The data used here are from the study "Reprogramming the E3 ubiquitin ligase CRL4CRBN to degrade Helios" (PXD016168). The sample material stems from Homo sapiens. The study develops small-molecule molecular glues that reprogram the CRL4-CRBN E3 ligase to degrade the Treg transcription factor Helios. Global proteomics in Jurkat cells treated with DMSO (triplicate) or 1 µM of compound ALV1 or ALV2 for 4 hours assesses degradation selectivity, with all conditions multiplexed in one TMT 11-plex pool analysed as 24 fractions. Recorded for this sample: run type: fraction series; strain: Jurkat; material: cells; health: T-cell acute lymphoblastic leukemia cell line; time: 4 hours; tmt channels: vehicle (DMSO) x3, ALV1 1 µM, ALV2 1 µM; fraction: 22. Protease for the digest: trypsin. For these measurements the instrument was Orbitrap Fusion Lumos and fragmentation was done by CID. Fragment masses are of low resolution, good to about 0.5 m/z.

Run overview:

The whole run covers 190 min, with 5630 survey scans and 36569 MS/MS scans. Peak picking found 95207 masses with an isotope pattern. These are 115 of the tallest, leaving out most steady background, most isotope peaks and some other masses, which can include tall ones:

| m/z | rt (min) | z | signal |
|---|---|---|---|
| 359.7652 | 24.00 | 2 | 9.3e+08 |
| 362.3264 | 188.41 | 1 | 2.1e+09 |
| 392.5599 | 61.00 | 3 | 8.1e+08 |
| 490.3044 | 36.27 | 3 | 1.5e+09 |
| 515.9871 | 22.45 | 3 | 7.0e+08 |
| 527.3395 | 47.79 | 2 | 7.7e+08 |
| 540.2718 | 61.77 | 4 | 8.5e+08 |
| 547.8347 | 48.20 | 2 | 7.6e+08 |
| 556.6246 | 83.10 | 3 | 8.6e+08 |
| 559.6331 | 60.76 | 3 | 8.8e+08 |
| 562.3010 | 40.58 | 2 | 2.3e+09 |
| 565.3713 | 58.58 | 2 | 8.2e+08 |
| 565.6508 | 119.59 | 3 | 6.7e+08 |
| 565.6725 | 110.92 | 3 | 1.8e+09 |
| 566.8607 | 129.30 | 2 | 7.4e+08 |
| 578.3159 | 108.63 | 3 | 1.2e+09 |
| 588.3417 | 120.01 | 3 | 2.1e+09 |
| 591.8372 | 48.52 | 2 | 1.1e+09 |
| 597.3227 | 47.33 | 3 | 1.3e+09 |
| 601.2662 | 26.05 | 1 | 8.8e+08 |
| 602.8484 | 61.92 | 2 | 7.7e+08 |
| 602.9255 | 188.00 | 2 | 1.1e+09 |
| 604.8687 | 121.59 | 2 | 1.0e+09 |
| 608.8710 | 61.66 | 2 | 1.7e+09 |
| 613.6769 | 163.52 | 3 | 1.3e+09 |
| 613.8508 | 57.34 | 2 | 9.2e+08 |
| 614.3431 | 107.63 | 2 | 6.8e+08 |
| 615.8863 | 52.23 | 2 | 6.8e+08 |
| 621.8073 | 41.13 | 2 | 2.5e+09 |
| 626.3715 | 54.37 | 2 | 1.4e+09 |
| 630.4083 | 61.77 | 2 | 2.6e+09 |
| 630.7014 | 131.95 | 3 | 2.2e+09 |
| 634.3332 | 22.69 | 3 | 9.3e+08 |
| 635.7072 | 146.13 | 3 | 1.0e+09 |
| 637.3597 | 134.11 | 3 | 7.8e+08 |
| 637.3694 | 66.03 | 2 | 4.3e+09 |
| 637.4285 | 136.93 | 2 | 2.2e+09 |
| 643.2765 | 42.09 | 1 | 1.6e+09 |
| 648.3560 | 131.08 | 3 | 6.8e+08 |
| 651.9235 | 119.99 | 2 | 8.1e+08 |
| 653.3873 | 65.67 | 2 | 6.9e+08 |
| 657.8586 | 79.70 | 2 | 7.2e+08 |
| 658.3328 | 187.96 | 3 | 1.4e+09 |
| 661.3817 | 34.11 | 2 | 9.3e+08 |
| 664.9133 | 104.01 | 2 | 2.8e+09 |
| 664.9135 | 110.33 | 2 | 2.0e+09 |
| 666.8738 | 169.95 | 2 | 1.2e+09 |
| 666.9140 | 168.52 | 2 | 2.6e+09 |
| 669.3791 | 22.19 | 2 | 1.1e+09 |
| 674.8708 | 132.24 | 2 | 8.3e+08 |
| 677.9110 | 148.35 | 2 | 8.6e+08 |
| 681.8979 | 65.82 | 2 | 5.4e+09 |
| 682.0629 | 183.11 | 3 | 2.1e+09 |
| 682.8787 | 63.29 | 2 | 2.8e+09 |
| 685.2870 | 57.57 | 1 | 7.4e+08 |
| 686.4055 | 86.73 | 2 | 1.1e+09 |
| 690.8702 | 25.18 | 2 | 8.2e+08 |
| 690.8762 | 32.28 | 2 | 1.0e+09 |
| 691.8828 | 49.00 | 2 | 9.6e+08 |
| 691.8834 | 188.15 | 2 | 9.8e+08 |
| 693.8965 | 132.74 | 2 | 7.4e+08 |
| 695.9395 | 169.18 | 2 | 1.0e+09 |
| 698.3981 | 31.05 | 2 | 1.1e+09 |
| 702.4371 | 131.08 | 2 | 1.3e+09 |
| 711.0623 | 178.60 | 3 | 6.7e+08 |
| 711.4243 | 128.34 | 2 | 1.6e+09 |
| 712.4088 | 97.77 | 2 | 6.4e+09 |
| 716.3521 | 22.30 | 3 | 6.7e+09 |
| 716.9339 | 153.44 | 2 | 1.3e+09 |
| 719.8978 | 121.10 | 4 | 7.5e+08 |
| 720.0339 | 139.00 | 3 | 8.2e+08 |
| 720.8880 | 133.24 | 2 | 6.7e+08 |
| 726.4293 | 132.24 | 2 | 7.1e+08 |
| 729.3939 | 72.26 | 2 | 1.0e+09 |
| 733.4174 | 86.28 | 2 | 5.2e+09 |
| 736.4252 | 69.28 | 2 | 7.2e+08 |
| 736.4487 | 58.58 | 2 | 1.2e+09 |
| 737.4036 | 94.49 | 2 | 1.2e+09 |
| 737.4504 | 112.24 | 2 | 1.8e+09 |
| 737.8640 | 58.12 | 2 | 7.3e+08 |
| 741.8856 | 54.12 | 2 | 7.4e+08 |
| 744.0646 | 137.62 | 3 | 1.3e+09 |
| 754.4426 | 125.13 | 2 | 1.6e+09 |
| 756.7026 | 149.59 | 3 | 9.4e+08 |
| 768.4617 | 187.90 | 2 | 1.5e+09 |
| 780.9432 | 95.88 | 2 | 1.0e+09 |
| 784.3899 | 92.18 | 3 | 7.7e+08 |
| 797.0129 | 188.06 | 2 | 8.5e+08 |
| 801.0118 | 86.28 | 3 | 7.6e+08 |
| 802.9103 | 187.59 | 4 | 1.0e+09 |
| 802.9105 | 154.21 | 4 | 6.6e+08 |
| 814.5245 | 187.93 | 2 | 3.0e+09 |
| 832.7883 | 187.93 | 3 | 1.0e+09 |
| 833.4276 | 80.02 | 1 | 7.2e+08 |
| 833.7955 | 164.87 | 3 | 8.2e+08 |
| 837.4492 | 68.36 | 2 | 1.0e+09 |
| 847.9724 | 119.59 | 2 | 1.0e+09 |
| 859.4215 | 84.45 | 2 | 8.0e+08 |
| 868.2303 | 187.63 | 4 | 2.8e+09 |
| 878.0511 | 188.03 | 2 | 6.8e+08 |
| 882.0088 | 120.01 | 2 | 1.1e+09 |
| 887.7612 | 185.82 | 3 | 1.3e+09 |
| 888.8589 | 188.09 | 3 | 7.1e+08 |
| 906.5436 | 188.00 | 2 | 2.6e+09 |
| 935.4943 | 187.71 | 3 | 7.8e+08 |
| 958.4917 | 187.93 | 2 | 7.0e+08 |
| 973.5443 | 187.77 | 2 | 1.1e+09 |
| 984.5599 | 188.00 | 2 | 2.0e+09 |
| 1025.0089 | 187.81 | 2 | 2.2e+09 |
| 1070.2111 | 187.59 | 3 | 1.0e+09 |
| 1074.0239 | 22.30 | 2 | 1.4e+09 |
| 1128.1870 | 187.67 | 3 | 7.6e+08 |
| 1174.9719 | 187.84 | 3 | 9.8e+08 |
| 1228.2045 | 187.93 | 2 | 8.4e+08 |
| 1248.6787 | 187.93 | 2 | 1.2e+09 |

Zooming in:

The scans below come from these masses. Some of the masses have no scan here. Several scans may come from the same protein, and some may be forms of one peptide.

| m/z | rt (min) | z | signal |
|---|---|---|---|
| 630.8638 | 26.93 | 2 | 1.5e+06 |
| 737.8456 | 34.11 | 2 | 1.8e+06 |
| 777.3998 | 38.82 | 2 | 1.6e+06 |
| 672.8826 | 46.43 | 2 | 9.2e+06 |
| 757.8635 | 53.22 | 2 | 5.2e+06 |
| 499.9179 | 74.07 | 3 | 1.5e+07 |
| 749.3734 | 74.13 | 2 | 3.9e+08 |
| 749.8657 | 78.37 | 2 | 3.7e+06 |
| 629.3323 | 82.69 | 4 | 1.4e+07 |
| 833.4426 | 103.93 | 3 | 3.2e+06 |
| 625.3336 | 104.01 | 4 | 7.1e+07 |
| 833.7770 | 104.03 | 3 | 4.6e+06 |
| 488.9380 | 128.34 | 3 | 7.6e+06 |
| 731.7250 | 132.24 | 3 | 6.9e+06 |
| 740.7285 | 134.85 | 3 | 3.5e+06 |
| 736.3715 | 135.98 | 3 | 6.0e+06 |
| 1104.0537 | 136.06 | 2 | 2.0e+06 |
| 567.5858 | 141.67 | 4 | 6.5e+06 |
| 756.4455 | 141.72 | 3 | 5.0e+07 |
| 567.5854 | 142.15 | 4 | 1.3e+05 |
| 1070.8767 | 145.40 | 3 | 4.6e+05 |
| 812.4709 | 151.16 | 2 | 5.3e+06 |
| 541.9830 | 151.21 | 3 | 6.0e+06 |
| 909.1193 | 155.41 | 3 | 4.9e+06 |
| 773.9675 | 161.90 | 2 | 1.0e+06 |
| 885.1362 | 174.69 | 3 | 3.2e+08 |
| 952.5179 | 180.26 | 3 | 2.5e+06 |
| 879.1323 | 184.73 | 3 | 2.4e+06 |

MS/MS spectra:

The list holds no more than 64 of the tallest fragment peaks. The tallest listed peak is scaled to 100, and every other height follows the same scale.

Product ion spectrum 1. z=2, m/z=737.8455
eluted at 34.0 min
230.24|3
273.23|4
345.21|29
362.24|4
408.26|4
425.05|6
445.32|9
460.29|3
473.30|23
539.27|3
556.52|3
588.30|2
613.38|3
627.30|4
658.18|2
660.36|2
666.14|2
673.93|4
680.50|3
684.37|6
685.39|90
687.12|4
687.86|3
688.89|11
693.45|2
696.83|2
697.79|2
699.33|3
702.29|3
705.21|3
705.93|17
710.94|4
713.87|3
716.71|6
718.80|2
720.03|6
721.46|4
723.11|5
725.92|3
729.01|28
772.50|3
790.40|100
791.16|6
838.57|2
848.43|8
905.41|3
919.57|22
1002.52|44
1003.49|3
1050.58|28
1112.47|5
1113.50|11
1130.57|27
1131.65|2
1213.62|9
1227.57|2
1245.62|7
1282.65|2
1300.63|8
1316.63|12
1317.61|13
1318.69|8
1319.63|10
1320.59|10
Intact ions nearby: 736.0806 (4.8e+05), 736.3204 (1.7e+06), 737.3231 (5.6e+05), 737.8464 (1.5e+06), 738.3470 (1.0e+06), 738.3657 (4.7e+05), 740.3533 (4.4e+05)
Ions assigned:
m/z 627.30: y5
m/z 790.40: y6
m/z 905.41: y7
m/z 1002.52: y8
m/z 1130.57: y9
m/z 345.21: b1
m/z 473.30: b2
m/z 685.39: b4
m/z 848.43: b5
m/z 919.57: b6
m/z 1050.58: b7
m/z 1213.62: b8
m/z 1300.63: b9
m/z 408.26: y3-NH3
m/z 539.27: y4-NH3
m/z 1112.47: y9-H2O
m/z 1113.50: y9-NH3
m/z 1282.65: b9-H2O
m/z 445.32: a2
m/z 729.01: p-H2O^2
m/z 1003.49: y8 iso1
m/z 1131.65: y9 iso1
Ranked matches:
1) [+229.1629]-DQPDYAMYSR (99%)
Source protein: Dedicator of cytokinesis protein 2 (DOCK2, Q92608)

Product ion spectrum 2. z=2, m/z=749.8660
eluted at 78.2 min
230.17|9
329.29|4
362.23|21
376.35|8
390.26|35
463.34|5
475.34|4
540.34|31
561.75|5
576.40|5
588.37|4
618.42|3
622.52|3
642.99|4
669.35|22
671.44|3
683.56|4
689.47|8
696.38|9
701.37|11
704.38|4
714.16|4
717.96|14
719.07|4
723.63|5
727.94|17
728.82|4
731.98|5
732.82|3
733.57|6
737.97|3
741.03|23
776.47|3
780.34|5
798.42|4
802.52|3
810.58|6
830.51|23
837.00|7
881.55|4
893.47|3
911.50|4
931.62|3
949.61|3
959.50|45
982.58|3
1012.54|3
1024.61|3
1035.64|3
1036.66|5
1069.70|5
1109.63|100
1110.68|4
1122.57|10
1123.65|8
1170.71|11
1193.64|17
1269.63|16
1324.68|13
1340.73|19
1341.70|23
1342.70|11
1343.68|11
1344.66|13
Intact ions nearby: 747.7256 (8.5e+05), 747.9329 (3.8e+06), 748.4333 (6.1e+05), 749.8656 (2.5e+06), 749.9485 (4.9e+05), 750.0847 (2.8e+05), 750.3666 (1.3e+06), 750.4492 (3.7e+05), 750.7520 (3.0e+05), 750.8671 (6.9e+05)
Ions assigned:
m/z 540.34: y4
m/z 669.35: y5
m/z 798.42: y6
m/z 911.50: y7
m/z 1012.54: y8
m/z 1109.63: y9
m/z 390.26: b1
m/z 588.37: b3
m/z 701.37: b4
m/z 830.51: b5
m/z 959.50: b6
m/z 1122.57: b7
m/z 1193.64: b8
m/z 1324.68: b9
m/z 780.34: y6-H2O
m/z 893.47: y7-H2O
m/z 683.56: b4-H2O
m/z 362.23: a1
m/z 802.52: a5
m/z 931.62: a6
m/z 741.03: p-H2O^2
m/z 1110.68: y9 iso1
m/z 1123.65: b7 iso1
Ranked matches:
1) [+229.1629]-C[+57.0215]PTLEQ[+0.9840]YAMR (99%)
Source protein: T-complex protein 1 subunit epsilon (CCT5, P48643)

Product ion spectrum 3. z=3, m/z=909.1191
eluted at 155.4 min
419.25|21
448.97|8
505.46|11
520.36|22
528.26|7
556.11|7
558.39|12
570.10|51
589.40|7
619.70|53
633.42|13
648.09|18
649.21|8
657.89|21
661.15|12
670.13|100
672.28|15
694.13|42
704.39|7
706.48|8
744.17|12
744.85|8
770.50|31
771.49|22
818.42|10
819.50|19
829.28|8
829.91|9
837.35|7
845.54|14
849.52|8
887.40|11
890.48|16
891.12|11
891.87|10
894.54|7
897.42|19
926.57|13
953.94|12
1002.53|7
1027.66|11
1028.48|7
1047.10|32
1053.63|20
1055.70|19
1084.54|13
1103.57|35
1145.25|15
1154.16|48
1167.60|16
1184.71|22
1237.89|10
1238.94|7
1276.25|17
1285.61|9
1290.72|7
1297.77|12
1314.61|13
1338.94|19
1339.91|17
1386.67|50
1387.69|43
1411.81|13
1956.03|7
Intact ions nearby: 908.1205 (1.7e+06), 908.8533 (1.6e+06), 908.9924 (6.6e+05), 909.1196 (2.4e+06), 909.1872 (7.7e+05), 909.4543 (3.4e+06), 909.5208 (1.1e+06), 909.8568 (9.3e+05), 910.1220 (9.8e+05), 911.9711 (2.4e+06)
Ions assigned:
m/z 419.25: y3
m/z 520.36: y4
m/z 633.42: y5
m/z 770.50: y6
m/z 926.57: y8
m/z 1055.70: y9
m/z 528.26: y9^2
m/z 1184.71: y10
m/z 1297.77: y11
m/z 1411.81: y12
m/z 837.35: y14^2
m/z 558.39: y14^3
m/z 953.94: y16^2
m/z 704.39: b5
m/z 819.50: b6
m/z 890.48: b7
m/z 1053.63: b8
m/z 1167.60: b9
m/z 1314.61: b10
m/z 657.89: b10^2
m/z 1956.03: b16
m/z 1047.10: b17^2
m/z 1103.57: b18^2
m/z 1154.16: b19^2
m/z 1276.25: b21^2
m/z 1002.53: y17-H2O^2
m/z 1145.25: b19-H2O^2
Ranked matches:
1) [+229.1629]-SVSSNDAYNFNLEEGVHLTPFR (99%)
Source protein: Shugoshin 1 (SGO1, Q5FBB7)

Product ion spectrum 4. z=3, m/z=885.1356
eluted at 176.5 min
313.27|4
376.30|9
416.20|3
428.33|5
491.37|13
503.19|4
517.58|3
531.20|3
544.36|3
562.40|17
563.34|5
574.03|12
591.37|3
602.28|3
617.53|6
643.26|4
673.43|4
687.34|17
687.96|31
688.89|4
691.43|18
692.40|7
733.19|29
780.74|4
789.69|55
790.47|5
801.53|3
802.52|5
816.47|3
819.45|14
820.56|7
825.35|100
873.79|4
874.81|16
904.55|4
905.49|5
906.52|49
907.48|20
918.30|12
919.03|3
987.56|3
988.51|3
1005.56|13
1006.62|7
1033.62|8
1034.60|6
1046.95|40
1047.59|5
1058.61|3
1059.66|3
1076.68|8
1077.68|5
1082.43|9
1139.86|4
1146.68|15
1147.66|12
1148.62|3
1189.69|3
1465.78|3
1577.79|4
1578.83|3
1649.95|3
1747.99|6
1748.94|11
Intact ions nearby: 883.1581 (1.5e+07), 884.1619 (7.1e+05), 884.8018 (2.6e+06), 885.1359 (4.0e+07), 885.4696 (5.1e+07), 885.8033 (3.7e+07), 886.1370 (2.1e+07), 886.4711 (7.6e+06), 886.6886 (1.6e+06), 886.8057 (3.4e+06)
Ions assigned:
m/z 376.30: y1
m/z 491.37: y2
m/z 562.40: y3
m/z 691.43: y4
m/z 819.45: y5
m/z 906.52: y6
m/z 1005.56: y7
m/z 1076.68: y8
m/z 1189.69: y9
m/z 428.33: b2
m/z 591.37: b3
m/z 904.55: b8
m/z 1033.62: b9
m/z 1146.68: b10
m/z 574.03: b10^2
m/z 617.53: b11^2
m/z 733.19: b13^2
m/z 1577.79: b14
m/z 789.69: b14^2
m/z 825.35: b15^2
m/z 1747.99: b16
m/z 874.81: b16^2
m/z 918.30: b17^2
m/z 1046.95: b19^2
m/z 1082.43: b20^2
m/z 544.36: y3-H2O
m/z 673.43: y4-H2O
m/z 801.53: y5-H2O
m/z 987.56: y7-H2O
m/z 988.51: y7-NH3
m/z 1058.61: y8-H2O
m/z 1059.66: y8-NH3
m/z 687.34: b5-H2O
m/z 692.40: y4 iso1
m/z 820.56: y5 iso1
m/z 907.48: y6 iso1
m/z 1006.62: y7 iso1
m/z 1034.60: b9 iso1
m/z 1077.68: y8 iso1
m/z 1147.66: b10 iso1
m/z 1578.83: b14 iso1
Ranked matches:
1) [+229.1629]-VVYGGGAAEISC[+57.0215]ALAVSQEADK[+229.1629] (99%)
Source protein: T-complex protein 1 subunit epsilon (CCT5, P48643)

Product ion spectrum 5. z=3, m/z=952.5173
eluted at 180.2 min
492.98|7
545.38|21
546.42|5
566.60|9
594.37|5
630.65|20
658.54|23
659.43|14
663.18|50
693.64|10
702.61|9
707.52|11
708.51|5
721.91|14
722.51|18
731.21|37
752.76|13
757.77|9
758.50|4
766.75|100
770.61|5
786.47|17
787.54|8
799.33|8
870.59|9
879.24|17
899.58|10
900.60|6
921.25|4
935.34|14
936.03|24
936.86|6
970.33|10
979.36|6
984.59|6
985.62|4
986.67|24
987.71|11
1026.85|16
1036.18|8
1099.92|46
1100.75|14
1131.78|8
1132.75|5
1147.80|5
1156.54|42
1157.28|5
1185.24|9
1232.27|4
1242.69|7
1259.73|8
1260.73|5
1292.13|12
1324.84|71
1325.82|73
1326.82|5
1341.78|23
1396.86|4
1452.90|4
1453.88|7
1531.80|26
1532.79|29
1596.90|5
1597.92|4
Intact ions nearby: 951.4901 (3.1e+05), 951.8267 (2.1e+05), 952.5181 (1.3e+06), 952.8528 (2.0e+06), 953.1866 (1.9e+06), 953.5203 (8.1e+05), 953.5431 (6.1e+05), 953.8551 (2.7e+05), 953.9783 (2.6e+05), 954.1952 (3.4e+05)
Ions assigned:
m/z 545.38: y5
m/z 658.54: y6
m/z 786.47: y7
m/z 899.58: y8
m/z 986.67: y9
m/z 1324.84: y12
m/z 663.18: y12^2
m/z 1452.90: y14
m/z 770.61: y15^2
m/z 1596.90: y16
m/z 594.37: b4
m/z 707.52: b5
m/z 870.59: b6
m/z 984.59: b7
m/z 492.98: b7^2
m/z 566.60: b8^2
m/z 1259.73: b9
m/z 630.65: b9^2
m/z 702.61: b11^2
m/z 731.21: b12^2
m/z 1531.80: b13
m/z 766.75: b13^2
m/z 879.24: b15^2
m/z 979.36: b17^2
m/z 1156.54: b20^2
m/z 1292.13: b23^2
m/z 721.91: b12-H2O^2
m/z 970.33: b17-H2O^2
m/z 1026.85: b18-H2O^2
m/z 1099.92: b19^2 or y10
m/z 546.42: y5 iso1
m/z 708.51: b5 iso1
m/z 787.54: y7 iso1
m/z 900.60: y8 iso1
m/z 985.62: b7 iso1
m/z 987.71: y9 iso1
m/z 1260.73: b9 iso1
m/z 1325.82: y12 iso1
m/z 1532.79: b13 iso1
m/z 1597.92: y16 iso1
Ranked matches:
1) [+229.1629]-HGVAIYNFQGSGAPQLSLQIGDVVR (99%)
Source protein: Dedicator of cytokinesis protein 2 (DOCK2, Q92608)

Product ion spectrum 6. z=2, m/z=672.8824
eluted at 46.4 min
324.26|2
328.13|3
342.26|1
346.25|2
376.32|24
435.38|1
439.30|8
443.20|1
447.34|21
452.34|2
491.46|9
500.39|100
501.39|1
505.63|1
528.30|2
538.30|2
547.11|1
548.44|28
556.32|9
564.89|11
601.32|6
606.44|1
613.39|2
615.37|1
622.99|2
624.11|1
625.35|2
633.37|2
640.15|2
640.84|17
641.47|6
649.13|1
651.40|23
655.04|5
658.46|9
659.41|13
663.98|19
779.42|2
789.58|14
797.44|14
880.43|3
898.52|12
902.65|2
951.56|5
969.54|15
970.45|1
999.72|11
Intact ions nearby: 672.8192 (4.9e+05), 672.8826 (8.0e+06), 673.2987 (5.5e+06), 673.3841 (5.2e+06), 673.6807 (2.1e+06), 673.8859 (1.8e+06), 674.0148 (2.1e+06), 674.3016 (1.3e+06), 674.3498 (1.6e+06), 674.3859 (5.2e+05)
Ions assigned:
m/z 376.32: y1
m/z 447.34: y2
m/z 548.44: y3
m/z 789.58: y5
m/z 999.72: y7
m/z 500.39: y7^2
m/z 564.89: y8^2
m/z 556.32: b5
m/z 797.44: b7
m/z 898.52: b8
m/z 969.54: b9
m/z 658.46: y4-H2O
m/z 659.41: y4-NH3
m/z 491.46: y7-H2O^2
m/z 328.13: b3-H2O
m/z 538.30: b5-H2O
m/z 651.40: b6-H2O
m/z 880.43: b8-H2O
m/z 951.56: b9-H2O
m/z 641.47: a6
m/z 663.98: p-H2O^2
m/z 970.45: b9 iso1
Ranked matches:
1) DTEPLIQTAK[+229.1629] (99%)
Source protein: T-complex protein 1 subunit epsilon (CCT5, P48643)

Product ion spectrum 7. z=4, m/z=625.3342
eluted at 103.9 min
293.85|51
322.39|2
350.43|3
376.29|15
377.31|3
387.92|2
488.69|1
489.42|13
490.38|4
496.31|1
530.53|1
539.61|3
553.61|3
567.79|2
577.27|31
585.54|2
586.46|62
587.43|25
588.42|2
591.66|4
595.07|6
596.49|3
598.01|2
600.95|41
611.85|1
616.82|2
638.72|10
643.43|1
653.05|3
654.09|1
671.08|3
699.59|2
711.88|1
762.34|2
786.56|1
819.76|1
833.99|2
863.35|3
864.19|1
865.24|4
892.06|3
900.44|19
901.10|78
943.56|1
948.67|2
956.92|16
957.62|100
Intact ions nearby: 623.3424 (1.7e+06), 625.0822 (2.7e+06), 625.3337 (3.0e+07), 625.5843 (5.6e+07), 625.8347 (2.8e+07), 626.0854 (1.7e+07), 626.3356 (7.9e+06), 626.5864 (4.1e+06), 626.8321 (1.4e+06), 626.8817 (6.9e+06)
Ions assigned:
m/z 376.29: y1
m/z 489.42: y2
m/z 586.46: y3
m/z 293.85: y3^2
m/z 350.43: y4^2
m/z 598.01: y9^2
m/z 863.35: y14^2
m/z 387.92: b4^2
m/z 596.49: b8^2
m/z 653.05: b9^2
m/z 865.24: b13^2
m/z 577.27: b13^3
m/z 900.44: b14^2
m/z 600.95: b14^3
m/z 956.92: b15^2
m/z 638.72: b15^3
m/z 377.31: y1 iso1
m/z 490.38: y2 iso1
m/z 587.43: y3 iso1
Ranked matches:
1) [+229.1629]-HEFMSDTNLSEHAAIPLK[+229.1629] (99%)
Source protein: Dedicator of cytokinesis protein 2 (DOCK2, Q92608)

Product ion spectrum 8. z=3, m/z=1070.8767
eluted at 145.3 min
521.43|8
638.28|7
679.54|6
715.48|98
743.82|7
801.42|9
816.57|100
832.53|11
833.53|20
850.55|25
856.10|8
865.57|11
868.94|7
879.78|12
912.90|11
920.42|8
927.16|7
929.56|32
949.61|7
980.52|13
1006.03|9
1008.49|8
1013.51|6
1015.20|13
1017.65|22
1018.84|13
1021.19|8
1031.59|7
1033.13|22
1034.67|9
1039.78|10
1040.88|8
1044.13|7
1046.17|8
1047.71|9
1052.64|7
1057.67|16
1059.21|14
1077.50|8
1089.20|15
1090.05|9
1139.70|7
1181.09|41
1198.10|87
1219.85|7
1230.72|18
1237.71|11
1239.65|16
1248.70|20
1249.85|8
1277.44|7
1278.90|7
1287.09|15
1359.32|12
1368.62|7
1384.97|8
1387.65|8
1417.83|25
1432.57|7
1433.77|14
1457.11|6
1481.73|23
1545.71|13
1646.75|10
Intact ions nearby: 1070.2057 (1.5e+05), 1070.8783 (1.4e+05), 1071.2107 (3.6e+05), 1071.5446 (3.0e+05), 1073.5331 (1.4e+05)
Ions assigned: no ion series assigned
Ranked matches: no reliable match

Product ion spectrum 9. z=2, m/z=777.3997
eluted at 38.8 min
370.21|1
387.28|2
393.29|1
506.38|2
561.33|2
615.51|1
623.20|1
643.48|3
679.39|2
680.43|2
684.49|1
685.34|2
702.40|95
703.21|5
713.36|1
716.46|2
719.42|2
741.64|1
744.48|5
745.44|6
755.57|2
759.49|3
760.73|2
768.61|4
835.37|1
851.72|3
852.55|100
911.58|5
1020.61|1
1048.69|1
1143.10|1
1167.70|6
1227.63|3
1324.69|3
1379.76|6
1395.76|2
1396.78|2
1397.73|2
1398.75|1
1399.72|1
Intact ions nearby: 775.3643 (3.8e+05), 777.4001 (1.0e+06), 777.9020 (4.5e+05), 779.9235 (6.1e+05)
Ions assigned:
m/z 387.28: y3
m/z 702.40: y6
m/z 1227.63: y11
m/z 852.55: b6
m/z 1020.61: b8
m/z 1167.70: b9
m/z 1379.76: b11
m/z 719.42: b5-H2O
m/z 768.61: p-H2O^2
m/z 703.21: y6 iso1
Ranked matches:
1) [+229.1629]-PPQQGDPAFPDR (99%)
Source protein: Rho-related GTP-binding protein RhoU (RHOU, Q7L0Q8)

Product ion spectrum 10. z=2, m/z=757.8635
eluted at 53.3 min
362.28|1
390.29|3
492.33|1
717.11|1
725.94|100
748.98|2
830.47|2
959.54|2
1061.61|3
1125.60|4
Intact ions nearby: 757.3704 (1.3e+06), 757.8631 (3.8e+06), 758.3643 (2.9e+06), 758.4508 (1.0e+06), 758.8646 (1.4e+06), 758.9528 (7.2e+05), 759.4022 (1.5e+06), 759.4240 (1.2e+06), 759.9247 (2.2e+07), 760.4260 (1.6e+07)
Compared with scan 2, the neutral mass is about 16.00 Da heavier. The peaks in common include scan 2's b1, b5 and b6. Shifted by that mass: scan 2's y9 to 1125.60.
Ions assigned:
m/z 1125.60: y9
m/z 390.29: b1
m/z 830.47: b5
m/z 959.54: b6
m/z 362.28: a1
Ranked matches:
1) [+229.1629]-C[+57.0215]PTLEQ[+0.9840]YAM[+15.9949]R (80%)
Source protein: T-complex protein 1 subunit epsilon (CCT5, P48643), if the peptide is right

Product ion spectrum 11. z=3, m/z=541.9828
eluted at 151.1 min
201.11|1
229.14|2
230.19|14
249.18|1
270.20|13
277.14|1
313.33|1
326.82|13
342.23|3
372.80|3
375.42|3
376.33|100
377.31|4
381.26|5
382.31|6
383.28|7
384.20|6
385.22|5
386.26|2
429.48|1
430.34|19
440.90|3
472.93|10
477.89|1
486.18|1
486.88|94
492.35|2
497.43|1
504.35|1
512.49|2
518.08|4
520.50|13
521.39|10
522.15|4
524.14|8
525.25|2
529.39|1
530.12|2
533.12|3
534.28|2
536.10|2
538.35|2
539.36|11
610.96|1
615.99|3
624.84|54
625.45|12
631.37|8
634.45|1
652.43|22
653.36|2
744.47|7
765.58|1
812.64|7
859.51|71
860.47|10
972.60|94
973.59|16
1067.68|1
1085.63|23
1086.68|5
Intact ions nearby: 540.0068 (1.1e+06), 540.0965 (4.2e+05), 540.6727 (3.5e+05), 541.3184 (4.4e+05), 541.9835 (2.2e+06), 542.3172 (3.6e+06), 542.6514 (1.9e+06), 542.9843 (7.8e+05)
Ions assigned:
m/z 376.33: y1
m/z 539.36: y2
m/z 270.20: y2^2
m/z 652.43: y3
m/z 326.82: y3^2
m/z 972.60: b5
m/z 1085.63: b6
m/z 624.84: b7^2 or y7^2
m/z 973.59: b5 iso1
m/z 1086.68: b6 iso1
Ranked matches:
1) [+229.1629]-M[+15.9949]YIRYLYK[+229.1629] (98%)
Source protein: Dedicator of cytokinesis protein 2 (DOCK2, Q92608) (or a close relative)

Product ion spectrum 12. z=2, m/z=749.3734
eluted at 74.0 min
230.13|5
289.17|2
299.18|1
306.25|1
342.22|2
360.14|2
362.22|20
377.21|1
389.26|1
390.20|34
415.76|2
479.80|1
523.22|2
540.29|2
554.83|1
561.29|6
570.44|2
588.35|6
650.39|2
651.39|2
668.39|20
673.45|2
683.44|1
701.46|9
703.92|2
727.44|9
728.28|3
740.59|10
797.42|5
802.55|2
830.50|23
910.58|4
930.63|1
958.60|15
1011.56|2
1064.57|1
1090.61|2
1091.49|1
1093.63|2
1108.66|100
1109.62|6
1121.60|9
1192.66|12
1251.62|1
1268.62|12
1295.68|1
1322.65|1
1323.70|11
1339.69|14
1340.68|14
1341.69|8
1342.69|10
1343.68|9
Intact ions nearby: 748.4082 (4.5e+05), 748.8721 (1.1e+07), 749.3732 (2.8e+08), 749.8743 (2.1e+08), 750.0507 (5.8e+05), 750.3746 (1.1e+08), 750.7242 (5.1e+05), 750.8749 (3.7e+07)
Relative to scan 2, this peptide measures about 0.99 Da lighter. Shared peaks include scan 2's b1, b3, b4, b5 and y4.
Ions assigned:
m/z 306.25: y2
m/z 540.29: y4
m/z 668.39: y5
m/z 797.42: y6
m/z 910.58: y7
m/z 1011.56: y8
m/z 1108.66: y9
m/z 390.20: b1
m/z 588.35: b3
m/z 701.46: b4
m/z 830.50: b5
m/z 958.60: b6
m/z 1121.60: b7
m/z 1192.66: b8
m/z 1323.70: b9
m/z 650.39: y5-H2O
m/z 651.39: y5-NH3
m/z 1090.61: y9-H2O
m/z 683.44: b4-H2O
m/z 362.22: a1
m/z 673.45: a4
m/z 740.59: p-H2O^2
m/z 1109.62: y9 iso1
Ranked matches:
1) [+229.1629]-C[+57.0215]PTLEQYAMR (99%)
Source protein: T-complex protein 1 subunit epsilon (CCT5, P48643)

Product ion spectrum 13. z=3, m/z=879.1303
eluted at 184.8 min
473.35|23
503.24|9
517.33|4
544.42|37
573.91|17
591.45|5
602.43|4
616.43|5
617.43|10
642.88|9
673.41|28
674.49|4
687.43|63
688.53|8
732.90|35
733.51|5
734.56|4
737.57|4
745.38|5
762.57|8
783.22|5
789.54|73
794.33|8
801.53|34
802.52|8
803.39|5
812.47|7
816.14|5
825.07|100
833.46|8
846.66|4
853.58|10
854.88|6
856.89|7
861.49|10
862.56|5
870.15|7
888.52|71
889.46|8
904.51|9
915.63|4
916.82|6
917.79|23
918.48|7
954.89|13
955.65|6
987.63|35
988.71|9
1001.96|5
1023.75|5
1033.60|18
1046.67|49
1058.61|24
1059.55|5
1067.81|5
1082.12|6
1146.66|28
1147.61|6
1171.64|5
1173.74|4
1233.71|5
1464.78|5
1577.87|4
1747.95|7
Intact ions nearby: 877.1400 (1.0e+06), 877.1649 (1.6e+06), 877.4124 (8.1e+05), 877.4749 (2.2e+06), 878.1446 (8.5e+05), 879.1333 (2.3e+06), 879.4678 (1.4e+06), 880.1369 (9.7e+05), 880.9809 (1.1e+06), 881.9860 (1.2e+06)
Compared with scan 4, this peptide measures about 18.02 Da lighter. The peaks in common include scan 4's b11^2, b13^2, b14, b14^2, b15^2, b16, b19^2 and b20^2. Moved by the same mass: that scan's y2 to 473.35, y3 to 544.42, y4 to 673.41, y5 to 801.53, y6 to 888.52.
Ions assigned:
m/z 473.35: y2
m/z 544.42: y3
m/z 673.41: y4
m/z 801.53: y5
m/z 888.52: y6
m/z 987.63: y7
m/z 1058.61: y8
m/z 1171.64: y9
m/z 745.38: y12^2
m/z 591.45: b3
m/z 762.57: b6
m/z 833.46: b7
m/z 904.51: b8
m/z 1033.60: b9
m/z 1146.66: b10
m/z 573.91: b10^2
m/z 1233.71: b11
m/z 617.43: b11^2
m/z 1464.78: b13
m/z 732.90: b13^2
m/z 1577.87: b14
m/z 789.54: b14^2
m/z 825.07: b15^2
m/z 1747.95: b16
m/z 917.79: b17^2
m/z 1046.67: b19^2
m/z 1082.12: b20^2
m/z 687.43: b5-H2O
m/z 816.14: b15-H2O^2
m/z 674.49: y4 iso1
m/z 688.53: b5-H2O iso1
m/z 802.52: y5 iso1
m/z 889.46: y6 iso1
m/z 988.71: y7 iso1
m/z 1059.55: y8 iso1
m/z 1147.61: b10 iso1
Ranked matches:
1) [+229.1629]-VVYGGGAAEISC[+57.0215]ALAVSQEAD[-18.0106]K[+229.1629] (90%)
Source protein: T-complex protein 1 subunit epsilon (CCT5, P48643)

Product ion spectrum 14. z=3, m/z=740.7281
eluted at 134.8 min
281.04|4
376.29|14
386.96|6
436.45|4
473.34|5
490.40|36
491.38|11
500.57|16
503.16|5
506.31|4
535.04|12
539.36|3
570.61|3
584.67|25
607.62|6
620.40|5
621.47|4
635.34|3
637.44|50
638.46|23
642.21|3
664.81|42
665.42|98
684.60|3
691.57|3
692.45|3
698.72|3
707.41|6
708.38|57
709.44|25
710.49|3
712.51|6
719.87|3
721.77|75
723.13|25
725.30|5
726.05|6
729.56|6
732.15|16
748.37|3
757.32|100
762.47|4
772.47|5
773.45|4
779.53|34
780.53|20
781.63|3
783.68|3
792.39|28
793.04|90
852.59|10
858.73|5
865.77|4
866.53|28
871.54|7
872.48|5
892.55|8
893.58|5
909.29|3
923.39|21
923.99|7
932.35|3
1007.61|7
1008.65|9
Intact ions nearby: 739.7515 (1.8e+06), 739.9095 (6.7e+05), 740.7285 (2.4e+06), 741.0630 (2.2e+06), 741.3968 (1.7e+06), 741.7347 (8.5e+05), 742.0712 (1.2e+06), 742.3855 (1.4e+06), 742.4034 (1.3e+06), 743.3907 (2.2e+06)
Ions assigned:
m/z 376.29: y1
m/z 490.40: y2
m/z 637.44: y3
m/z 708.38: y4
m/z 779.53: y5
m/z 892.55: y6
m/z 1007.61: y7
m/z 506.31: b2
m/z 635.34: b3
m/z 772.47: b4
m/z 871.54: b5
m/z 500.57: b6^2
m/z 664.81: b9^2
m/z 721.77: b10^2
m/z 757.32: b11^2
m/z 792.39: b12^2
m/z 923.39: b14^2
m/z 473.34: y2-NH3
m/z 620.40: y3-NH3
m/z 762.47: y5-NH3
m/z 491.38: y2 iso1
m/z 638.46: y3 iso1
m/z 709.44: y4 iso1
m/z 780.53: y5 iso1
m/z 872.48: b5 iso1
m/z 893.58: y6 iso1
Ranked matches:
1) [+229.1629]-FEEHVQS[+27.9949]VDIAAFNK[+229.1629] (85%)
Source protein: Elongation factor 1-delta (EEF1D, P29692)

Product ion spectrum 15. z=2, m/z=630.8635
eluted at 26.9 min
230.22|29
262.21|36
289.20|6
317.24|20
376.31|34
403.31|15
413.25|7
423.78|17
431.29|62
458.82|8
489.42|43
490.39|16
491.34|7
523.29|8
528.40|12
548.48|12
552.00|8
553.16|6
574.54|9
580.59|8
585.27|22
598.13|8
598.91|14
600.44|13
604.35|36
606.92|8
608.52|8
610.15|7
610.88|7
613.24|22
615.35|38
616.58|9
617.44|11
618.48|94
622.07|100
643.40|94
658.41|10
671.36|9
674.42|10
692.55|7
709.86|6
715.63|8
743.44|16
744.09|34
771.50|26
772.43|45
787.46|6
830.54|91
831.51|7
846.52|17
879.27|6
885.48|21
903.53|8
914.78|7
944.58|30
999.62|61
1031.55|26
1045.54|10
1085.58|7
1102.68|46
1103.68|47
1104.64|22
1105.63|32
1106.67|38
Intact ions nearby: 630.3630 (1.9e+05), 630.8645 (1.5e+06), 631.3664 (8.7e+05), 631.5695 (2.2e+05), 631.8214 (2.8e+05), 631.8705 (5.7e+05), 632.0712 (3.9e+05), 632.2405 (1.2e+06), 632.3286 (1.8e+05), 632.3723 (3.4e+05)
Ions assigned:
m/z 376.31: y1
m/z 489.42: y2
m/z 618.48: y3
m/z 830.54: y5
m/z 944.58: y6
m/z 317.24: b1
m/z 431.29: b2
m/z 528.40: b3
m/z 643.40: b4
m/z 772.43: b5
m/z 885.48: b6
m/z 600.44: y3-H2O
m/z 413.25: b2-H2O
m/z 289.20: a1
m/z 403.31: a2
m/z 622.07: p-H2O^2
m/z 490.39: y2 iso1
m/z 831.51: y5 iso1
Ranked matches:
1) [+229.1629]-SNPDELK[+229.1629] (99%)
Source protein: BRCA1-associated protein (BRAP, Q7Z569)

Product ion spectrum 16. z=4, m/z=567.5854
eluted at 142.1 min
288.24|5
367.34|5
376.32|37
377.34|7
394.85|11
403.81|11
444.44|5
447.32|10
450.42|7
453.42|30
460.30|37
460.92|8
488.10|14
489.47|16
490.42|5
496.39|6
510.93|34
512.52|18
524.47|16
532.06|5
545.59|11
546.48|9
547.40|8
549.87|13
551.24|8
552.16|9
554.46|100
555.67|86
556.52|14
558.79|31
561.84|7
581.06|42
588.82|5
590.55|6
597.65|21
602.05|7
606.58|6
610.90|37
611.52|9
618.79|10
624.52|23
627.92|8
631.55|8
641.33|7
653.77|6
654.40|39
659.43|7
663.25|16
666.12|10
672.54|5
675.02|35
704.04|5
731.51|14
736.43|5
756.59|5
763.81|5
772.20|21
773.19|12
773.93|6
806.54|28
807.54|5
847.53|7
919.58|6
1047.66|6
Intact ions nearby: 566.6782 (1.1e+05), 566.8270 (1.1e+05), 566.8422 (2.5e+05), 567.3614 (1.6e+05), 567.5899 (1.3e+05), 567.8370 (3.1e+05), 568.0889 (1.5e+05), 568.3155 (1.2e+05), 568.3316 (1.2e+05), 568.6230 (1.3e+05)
Ions assigned:
m/z 376.32: y1
m/z 367.34: y2^2
m/z 453.42: y4^2
m/z 510.93: y5^2
m/z 554.46: y6^2
m/z 610.90: y7^2
m/z 675.02: y8^2
m/z 731.51: y9^2
m/z 488.10: y9^3
m/z 659.43: b4
m/z 806.54: b5
m/z 403.81: b5^2
m/z 1047.66: b7
m/z 524.47: b7^2
m/z 581.06: b8^2
m/z 624.52: b9^2
m/z 666.12: y8-H2O^2
m/z 377.34: y1 iso1
m/z 807.54: b5 iso1
Ranked matches:
1) [+229.1629]-LSQTFLQLSDGDK[+229.1629]K[+229.1629] (99%)
Source protein: Dedicator of cytokinesis protein 2 (DOCK2, Q92608)

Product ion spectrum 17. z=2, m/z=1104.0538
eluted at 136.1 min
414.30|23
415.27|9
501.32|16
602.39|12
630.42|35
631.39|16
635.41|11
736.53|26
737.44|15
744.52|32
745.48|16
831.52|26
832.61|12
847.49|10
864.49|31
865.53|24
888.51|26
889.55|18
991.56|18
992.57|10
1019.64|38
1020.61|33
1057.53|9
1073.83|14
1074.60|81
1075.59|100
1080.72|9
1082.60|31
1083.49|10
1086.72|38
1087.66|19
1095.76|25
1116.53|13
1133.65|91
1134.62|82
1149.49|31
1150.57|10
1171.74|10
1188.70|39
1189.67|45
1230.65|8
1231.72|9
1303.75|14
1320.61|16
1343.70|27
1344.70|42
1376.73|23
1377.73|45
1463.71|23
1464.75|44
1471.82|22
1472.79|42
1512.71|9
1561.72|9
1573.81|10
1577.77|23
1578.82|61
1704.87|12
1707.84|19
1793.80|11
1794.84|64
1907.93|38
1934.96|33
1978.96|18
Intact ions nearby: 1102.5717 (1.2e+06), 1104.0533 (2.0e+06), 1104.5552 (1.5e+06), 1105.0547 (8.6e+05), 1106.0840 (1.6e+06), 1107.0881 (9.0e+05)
Ions assigned:
m/z 635.41: y5
m/z 736.53: y6
m/z 864.49: y7
m/z 1074.60: y9
m/z 1188.70: y10
m/z 1376.73: y12
m/z 1463.71: y13
m/z 1577.77: y14
m/z 1793.80: y16
m/z 414.30: b2
m/z 501.32: b3
m/z 630.42: b4
m/z 744.52: b5
m/z 831.52: b6
m/z 888.51: b7
m/z 1019.64: b8
m/z 1133.65: b9
m/z 1230.65: b10
m/z 1343.70: b11
m/z 1471.82: b12
m/z 847.49: y7-NH3
m/z 1057.53: y9-NH3
m/z 1171.74: y10-NH3
m/z 1116.53: b9-NH3
m/z 602.39: a4
m/z 991.56: a8
m/z 415.27: b2 iso1
m/z 631.39: b4 iso1
m/z 737.44: y6 iso1
m/z 745.48: b5 iso1
m/z 832.61: b6 iso1
m/z 889.55: b7 iso1
Ranked matches:
1) [+229.1629]-ALSENSGMNPIQTMTEVR (99%)
Source protein: T-complex protein 1 subunit epsilon (CCT5, P48643)

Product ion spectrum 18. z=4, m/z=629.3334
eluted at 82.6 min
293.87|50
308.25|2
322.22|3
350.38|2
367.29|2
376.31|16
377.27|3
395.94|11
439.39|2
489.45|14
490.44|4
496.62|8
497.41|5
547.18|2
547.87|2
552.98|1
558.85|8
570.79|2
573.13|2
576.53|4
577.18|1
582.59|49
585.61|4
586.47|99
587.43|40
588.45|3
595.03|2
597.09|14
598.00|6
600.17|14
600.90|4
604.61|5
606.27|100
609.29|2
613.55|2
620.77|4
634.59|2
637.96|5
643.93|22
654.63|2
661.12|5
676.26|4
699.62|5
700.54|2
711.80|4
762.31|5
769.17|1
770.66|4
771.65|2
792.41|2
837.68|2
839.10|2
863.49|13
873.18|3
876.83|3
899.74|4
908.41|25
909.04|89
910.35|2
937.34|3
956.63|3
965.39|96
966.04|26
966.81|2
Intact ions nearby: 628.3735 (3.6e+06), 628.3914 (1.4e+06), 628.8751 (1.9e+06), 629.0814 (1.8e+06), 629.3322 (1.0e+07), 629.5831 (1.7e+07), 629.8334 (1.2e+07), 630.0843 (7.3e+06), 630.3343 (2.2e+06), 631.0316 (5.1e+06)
Compared with scan 7, the neutral mass is about 16.00 Da heavier. Shared peaks include scan 7's y1, y2, y3, y3^2 and y4^2. Shifted by that mass, divided by the ion's charge: scan 7's b4^2 to 395.94, b9^2 to 661.12, b13^2 to 873.18, b13^3 to 582.59, b14^2 to 908.41.
Ions assigned:
m/z 376.31: y1
m/z 489.45: y2
m/z 586.47: y3
m/z 293.87: y3^2
m/z 699.62: y4
m/z 350.38: y4^2
m/z 770.66: y5
m/z 322.22: b3^2
m/z 395.94: b4^2
m/z 439.39: b5^2
m/z 661.12: b9^2
m/z 558.85: b12^3
m/z 873.18: b13^2
m/z 582.59: b13^3
m/z 908.41: b14^2
m/z 606.27: b14^3
m/z 965.39: b15^2
m/z 643.93: b15^3
m/z 377.27: y1 iso1
m/z 490.44: y2 iso1
m/z 587.43: y3 iso1
m/z 700.54: y4 iso1
m/z 771.65: y5 iso1
Ranked matches:
1) [+229.1629]-HEFM[+15.9949]SDTNLSEHAAIPLK[+229.1629] (99%)
Source protein: Dedicator of cytokinesis protein 2 (DOCK2, Q92608)

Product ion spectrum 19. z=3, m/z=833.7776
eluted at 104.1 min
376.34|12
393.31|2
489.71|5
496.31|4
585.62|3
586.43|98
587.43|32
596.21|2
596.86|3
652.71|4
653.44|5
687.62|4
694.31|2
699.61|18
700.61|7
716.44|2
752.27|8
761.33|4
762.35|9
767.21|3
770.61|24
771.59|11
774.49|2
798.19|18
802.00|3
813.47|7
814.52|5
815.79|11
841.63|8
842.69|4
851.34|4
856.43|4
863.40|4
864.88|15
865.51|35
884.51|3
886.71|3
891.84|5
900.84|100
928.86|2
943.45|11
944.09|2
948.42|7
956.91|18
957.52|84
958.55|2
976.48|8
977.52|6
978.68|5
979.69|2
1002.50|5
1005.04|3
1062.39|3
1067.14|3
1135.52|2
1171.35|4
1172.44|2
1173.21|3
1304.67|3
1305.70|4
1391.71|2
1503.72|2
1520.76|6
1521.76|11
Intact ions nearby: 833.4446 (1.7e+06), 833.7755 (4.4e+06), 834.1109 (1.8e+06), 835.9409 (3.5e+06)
Ions assigned:
m/z 376.34: y1
m/z 586.43: y3
m/z 699.61: y4
m/z 770.61: y5
m/z 841.63: y6
m/z 762.35: y12^2
m/z 496.31: b2
m/z 774.49: b4
m/z 976.48: b6
m/z 1304.67: b9
m/z 1391.71: b10
m/z 1520.76: b11
m/z 864.88: b13^2
m/z 900.84: b14^2
m/z 956.91: b15^2
m/z 1503.72: b11-NH3
m/z 587.43: y3 iso1
m/z 700.61: y4 iso1
m/z 771.59: y5 iso1
m/z 842.69: y6 iso1
m/z 977.52: b6 iso1
Ranked matches:
1) [+229.1629]-HEFMSDTNLSEHAAIPLK[+229.1629] isolated at M+1 (70%)
2) [+229.1629]-HEFMSDTN[+0.9840]LSEHAAIPLK[+229.1629] (25%)
The extra dalton could be deamidation or an isotope peak.
Source protein: Dedicator of cytokinesis protein 2 (DOCK2, Q92608)

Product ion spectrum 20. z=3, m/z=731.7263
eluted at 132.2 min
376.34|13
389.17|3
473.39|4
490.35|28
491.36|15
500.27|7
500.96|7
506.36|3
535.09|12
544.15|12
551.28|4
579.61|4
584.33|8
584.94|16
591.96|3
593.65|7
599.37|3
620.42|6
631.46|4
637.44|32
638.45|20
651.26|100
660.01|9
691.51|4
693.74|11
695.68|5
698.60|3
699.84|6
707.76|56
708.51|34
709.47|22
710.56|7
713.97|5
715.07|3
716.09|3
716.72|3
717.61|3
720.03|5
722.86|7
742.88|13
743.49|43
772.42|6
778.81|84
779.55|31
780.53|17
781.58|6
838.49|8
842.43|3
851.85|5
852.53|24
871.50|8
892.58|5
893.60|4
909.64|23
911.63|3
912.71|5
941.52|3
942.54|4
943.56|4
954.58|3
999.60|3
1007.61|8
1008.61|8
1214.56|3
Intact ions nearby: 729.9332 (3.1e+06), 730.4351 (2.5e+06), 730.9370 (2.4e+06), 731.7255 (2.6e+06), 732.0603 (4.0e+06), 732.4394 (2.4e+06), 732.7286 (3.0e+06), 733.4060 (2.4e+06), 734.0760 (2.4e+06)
Compared with scan 14, the neutral mass is about 27.01 Da lighter. The peaks in common include that scan's b5, y1, y2, y3, y4, y5, y6 and y7. Shifted by that mass, divided by the ion's charge: scan 14's b9^2 to 651.26, b11^2 to 743.49, b12^2 to 778.81, b14^2 to 909.64.
Ions assigned:
m/z 376.34: y1
m/z 490.35: y2
m/z 637.44: y3
m/z 708.51: y4
m/z 779.55: y5
m/z 892.58: y6
m/z 1007.61: y7
m/z 506.36: b2
m/z 772.42: b4
m/z 871.50: b5
m/z 544.15: b7^2
m/z 651.26: b9^2
m/z 707.76: b10^2
m/z 743.49: b11^2
m/z 778.81: b12^2
m/z 852.53: b13^2
m/z 909.64: b14^2
m/z 473.39: y2-NH3
m/z 620.42: y3-NH3
m/z 584.94: b8-H2O^2
m/z 780.53: y5 iso1
Ranked matches:
1) [+229.1629]-FEEHVQ[+0.9840]SVDIAAFNK[+229.1629] (75%)
2) [+229.1629]-FEEHVQSVDIAAFN[+0.9840]K[+229.1629] (5%)
Too few site-determining ions to place the modification firmly.
Source protein: Elongation factor 1-delta (EEF1D, P29692), if the peptide is right

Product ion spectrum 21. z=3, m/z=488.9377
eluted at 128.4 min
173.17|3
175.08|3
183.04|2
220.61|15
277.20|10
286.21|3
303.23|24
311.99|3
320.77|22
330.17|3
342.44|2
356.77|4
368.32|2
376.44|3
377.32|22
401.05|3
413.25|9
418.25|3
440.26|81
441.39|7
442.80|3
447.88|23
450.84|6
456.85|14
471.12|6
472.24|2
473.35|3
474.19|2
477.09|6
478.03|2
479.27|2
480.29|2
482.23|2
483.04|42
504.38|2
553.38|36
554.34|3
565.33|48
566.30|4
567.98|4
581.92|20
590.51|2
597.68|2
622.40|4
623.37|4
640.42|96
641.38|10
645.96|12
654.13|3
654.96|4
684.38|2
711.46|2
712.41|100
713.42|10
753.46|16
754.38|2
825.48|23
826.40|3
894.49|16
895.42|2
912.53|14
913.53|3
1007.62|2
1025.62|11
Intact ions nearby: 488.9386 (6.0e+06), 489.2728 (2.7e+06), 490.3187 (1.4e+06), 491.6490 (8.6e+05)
Ions assigned:
m/z 175.08: y1
m/z 303.23: y2
m/z 440.26: y3
m/z 220.61: y3^2
m/z 553.38: y4
m/z 277.20: y4^2
m/z 640.42: y5
m/z 320.77: y5^2
m/z 753.46: y6
m/z 377.32: y6^2
m/z 450.84: y7^2
m/z 418.25: b2
m/z 565.33: b3
m/z 712.41: b4
m/z 825.48: b5
m/z 413.25: b5^2
m/z 912.53: b6
m/z 456.85: b6^2
m/z 1025.62: b7
m/z 581.92: b8^2
m/z 645.96: b9^2
m/z 286.21: y2-NH3
m/z 622.40: y5-H2O
m/z 623.37: y5-NH3
m/z 894.49: b6-H2O
m/z 447.88: b6-H2O^2
m/z 1007.62: b7-H2O
m/z 504.38: b7-H2O^2
m/z 684.38: a4
m/z 483.04: p-H2O^3
m/z 441.39: y3 iso1
m/z 554.34: y4 iso1
m/z 566.30: b3 iso1
m/z 641.38: y5 iso1
m/z 713.42: b4 iso1
m/z 754.38: y6 iso1
m/z 826.40: b5 iso1
m/z 895.42: b6-H2O iso1
m/z 913.53: b6 iso1
Ranked matches:
1) [+229.1629]-MGFFLSLHQR (99%)
Source protein: Protein AAR2 homolog (AAR2, Q9Y312)

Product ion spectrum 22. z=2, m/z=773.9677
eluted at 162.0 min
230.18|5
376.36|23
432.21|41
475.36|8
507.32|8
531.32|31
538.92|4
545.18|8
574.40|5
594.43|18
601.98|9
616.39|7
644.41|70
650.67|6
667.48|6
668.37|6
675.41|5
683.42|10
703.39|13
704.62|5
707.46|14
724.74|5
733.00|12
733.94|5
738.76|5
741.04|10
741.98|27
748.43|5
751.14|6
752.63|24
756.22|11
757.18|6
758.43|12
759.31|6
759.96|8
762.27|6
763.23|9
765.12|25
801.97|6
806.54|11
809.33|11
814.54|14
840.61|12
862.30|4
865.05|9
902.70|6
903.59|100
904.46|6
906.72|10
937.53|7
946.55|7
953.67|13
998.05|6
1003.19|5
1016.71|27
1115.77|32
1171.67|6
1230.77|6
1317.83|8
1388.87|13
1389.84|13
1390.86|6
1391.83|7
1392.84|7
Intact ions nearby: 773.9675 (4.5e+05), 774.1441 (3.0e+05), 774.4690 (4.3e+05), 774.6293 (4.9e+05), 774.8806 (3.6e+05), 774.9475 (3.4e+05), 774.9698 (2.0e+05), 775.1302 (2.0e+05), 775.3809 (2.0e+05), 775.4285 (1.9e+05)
Ions assigned:
m/z 376.36: y1
m/z 507.32: y2
m/z 594.43: y3
m/z 707.46: y4
m/z 806.54: y5
m/z 903.59: y6
m/z 1016.71: y7
m/z 1115.77: y8
m/z 1230.77: y9
m/z 432.21: b2
m/z 531.32: b3
m/z 644.41: b4
m/z 840.61: b6
m/z 953.67: b7
m/z 1171.67: b9
m/z 616.39: a4
m/z 765.12: p-H2O^2
m/z 904.46: y6 iso1
Ranked matches:
1) [+229.1629]-SDVLPVLSMK[+229.1629] (99%)
Source protein: Protein AAR2 homolog (AAR2, Q9Y312)

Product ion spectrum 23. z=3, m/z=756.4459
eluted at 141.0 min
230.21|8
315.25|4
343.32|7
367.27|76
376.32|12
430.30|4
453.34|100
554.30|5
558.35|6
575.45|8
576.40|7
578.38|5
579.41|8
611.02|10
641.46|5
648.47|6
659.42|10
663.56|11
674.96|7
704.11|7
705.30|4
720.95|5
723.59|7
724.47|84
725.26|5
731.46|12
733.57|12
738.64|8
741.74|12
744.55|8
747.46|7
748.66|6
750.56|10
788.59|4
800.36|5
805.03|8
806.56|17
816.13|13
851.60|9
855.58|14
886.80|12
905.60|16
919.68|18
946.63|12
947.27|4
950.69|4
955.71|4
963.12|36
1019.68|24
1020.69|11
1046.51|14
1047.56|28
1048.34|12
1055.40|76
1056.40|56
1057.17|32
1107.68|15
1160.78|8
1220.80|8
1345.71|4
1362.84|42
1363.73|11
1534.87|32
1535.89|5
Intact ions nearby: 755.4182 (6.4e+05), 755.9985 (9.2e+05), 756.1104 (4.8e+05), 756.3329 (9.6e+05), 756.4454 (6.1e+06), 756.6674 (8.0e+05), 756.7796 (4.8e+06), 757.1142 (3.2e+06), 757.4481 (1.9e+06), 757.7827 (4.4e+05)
The same neutral mass as scan 16, in a different charge state. Shared peaks include scan 16's b7, y1, y2^2, y4^2, y6^2, y7^2, y8^2 and y9^2.
Ions assigned:
m/z 376.32: y1
m/z 733.57: y2
m/z 367.27: y2^2
m/z 905.60: y4
m/z 453.34: y4^2
m/z 1020.69: y5
m/z 1107.68: y6
m/z 554.30: y6^2
m/z 1220.80: y7
m/z 611.02: y7^2
m/z 674.96: y8^2
m/z 731.46: y9^2
m/z 805.03: y10^2
m/z 855.58: y11^2
m/z 963.12: y13^2
m/z 343.32: b1
m/z 430.30: b2
m/z 558.35: b3
m/z 659.42: b4
m/z 806.56: b5
m/z 1047.56: b7
m/z 1160.78: b8
m/z 1362.84: b10
m/z 1534.87: b12
m/z 946.63: b13^2
m/z 641.46: b4-H2O
m/z 788.59: b5-H2O
m/z 315.25: a1
m/z 1019.68: a7
m/z 919.68: y12^2 or b6
m/z 750.56: p-H2O^3
m/z 1363.73: b10 iso1
m/z 1535.89: b12 iso1
Ranked matches:
1) [+229.1629]-LSQTFLQLSDGDK[+229.1629]K[+229.1629] (99%)
Source protein: Dedicator of cytokinesis protein 2 (DOCK2, Q92608)

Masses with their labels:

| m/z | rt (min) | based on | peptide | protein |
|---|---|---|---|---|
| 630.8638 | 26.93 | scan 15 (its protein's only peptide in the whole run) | [+229.1629]-SNPDELK[+229.1629] | BRAP (rests on one peptide) |
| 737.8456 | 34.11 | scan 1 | [+229.1629]-DQPDYAMYSR | DOCK2 |
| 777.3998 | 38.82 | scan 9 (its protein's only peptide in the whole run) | [+229.1629]-PPQQGDPAFPDR | RHOU (rests on one peptide) |
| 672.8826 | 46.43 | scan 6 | DTEPLIQTAK[+229.1629] | CCT5 |
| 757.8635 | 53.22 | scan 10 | [+229.1629]-C[+57.0215]PTLEQ[+0.9840]YAM[+15.9949]R (uncertain) | CCT5, if the peptide is right |
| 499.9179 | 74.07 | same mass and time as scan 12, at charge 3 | [+229.1629]-C[+57.0215]PTLEQYAMR | CCT5 |
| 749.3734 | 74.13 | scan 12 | [+229.1629]-C[+57.0215]PTLEQYAMR | CCT5 |
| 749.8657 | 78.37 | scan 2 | [+229.1629]-C[+57.0215]PTLEQ[+0.9840]YAMR | CCT5 |
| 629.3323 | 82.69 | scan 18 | [+229.1629]-HEFM[+15.9949]SDTNLSEHAAIPLK[+229.1629] | DOCK2 |
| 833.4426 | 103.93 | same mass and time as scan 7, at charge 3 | [+229.1629]-HEFMSDTNLSEHAAIPLK[+229.1629] | DOCK2 |
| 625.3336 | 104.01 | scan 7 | [+229.1629]-HEFMSDTNLSEHAAIPLK[+229.1629] | DOCK2 |
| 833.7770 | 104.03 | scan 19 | [+229.1629]-HEFMSDTNLSEHAAIPLK[+229.1629] isolated at M+1 (uncertain) | DOCK2 |
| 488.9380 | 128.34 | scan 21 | [+229.1629]-MGFFLSLHQR | AAR2 |
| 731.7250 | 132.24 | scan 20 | [+229.1629]-FEEHVQ[+0.9840]SVDIAAFNK[+229.1629] (uncertain) | EEF1D, if the peptide is right |
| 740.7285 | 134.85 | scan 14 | [+229.1629]-FEEHVQS[+27.9949]VDIAAFNK[+229.1629] | EEF1D |
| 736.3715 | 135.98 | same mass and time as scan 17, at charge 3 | [+229.1629]-ALSENSGMNPIQTMTEVR | CCT5 |
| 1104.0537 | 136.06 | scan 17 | [+229.1629]-ALSENSGMNPIQTMTEVR | CCT5 |
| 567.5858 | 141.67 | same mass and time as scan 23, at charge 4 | [+229.1629]-LSQTFLQLSDGDK[+229.1629]K[+229.1629] | DOCK2 |
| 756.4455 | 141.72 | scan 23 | [+229.1629]-LSQTFLQLSDGDK[+229.1629]K[+229.1629] | DOCK2 |
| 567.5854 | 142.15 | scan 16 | [+229.1629]-LSQTFLQLSDGDK[+229.1629]K[+229.1629] | DOCK2 |
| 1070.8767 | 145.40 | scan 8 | unassigned | - |
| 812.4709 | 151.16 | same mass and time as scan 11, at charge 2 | [+229.1629]-M[+15.9949]YIRYLYK[+229.1629] | DOCK2 (or a close relative) |
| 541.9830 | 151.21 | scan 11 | [+229.1629]-M[+15.9949]YIRYLYK[+229.1629] | DOCK2 (or a close relative) |
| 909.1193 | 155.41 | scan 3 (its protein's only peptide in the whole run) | [+229.1629]-SVSSNDAYNFNLEEGVHLTPFR | SGO1 (rests on one peptide) |
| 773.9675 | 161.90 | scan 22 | [+229.1629]-SDVLPVLSMK[+229.1629] | AAR2 |
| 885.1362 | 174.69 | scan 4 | [+229.1629]-VVYGGGAAEISC[+57.0215]ALAVSQEADK[+229.1629] | CCT5 |
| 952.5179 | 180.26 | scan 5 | [+229.1629]-HGVAIYNFQGSGAPQLSLQIGDVVR | DOCK2 |
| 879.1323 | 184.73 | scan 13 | [+229.1629]-VVYGGGAAEISC[+57.0215]ALAVSQEAD[-18.0106]K[+229.1629] | CCT5 |

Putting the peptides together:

- Scans 1, 5, 7, 11, 16, 18, 19 and 23: 5 peptides of Dedicator of cytokinesis protein 2 (DOCK2, Q92608). These scans cover residues 12-36, 205-214, 1219-1226, 1727-1744 and 1783-1796 of its 1830 residues. 1 of the peptides could also come from a close relative.
- Scans 2, 4, 6, 12, 13 and 17: 4 peptides of T-complex protein 1 subunit epsilon (CCT5, P48643). These scans cover residues 161-170, 418-449 and 461-478 of its 541 residues. Scan 10 may belong here too.
- Scans 21 and 22: 2 peptides of Protein AAR2 homolog (AAR2, Q9Y312). These scans cover residues 75-84 and 159-168 of its 384 residues.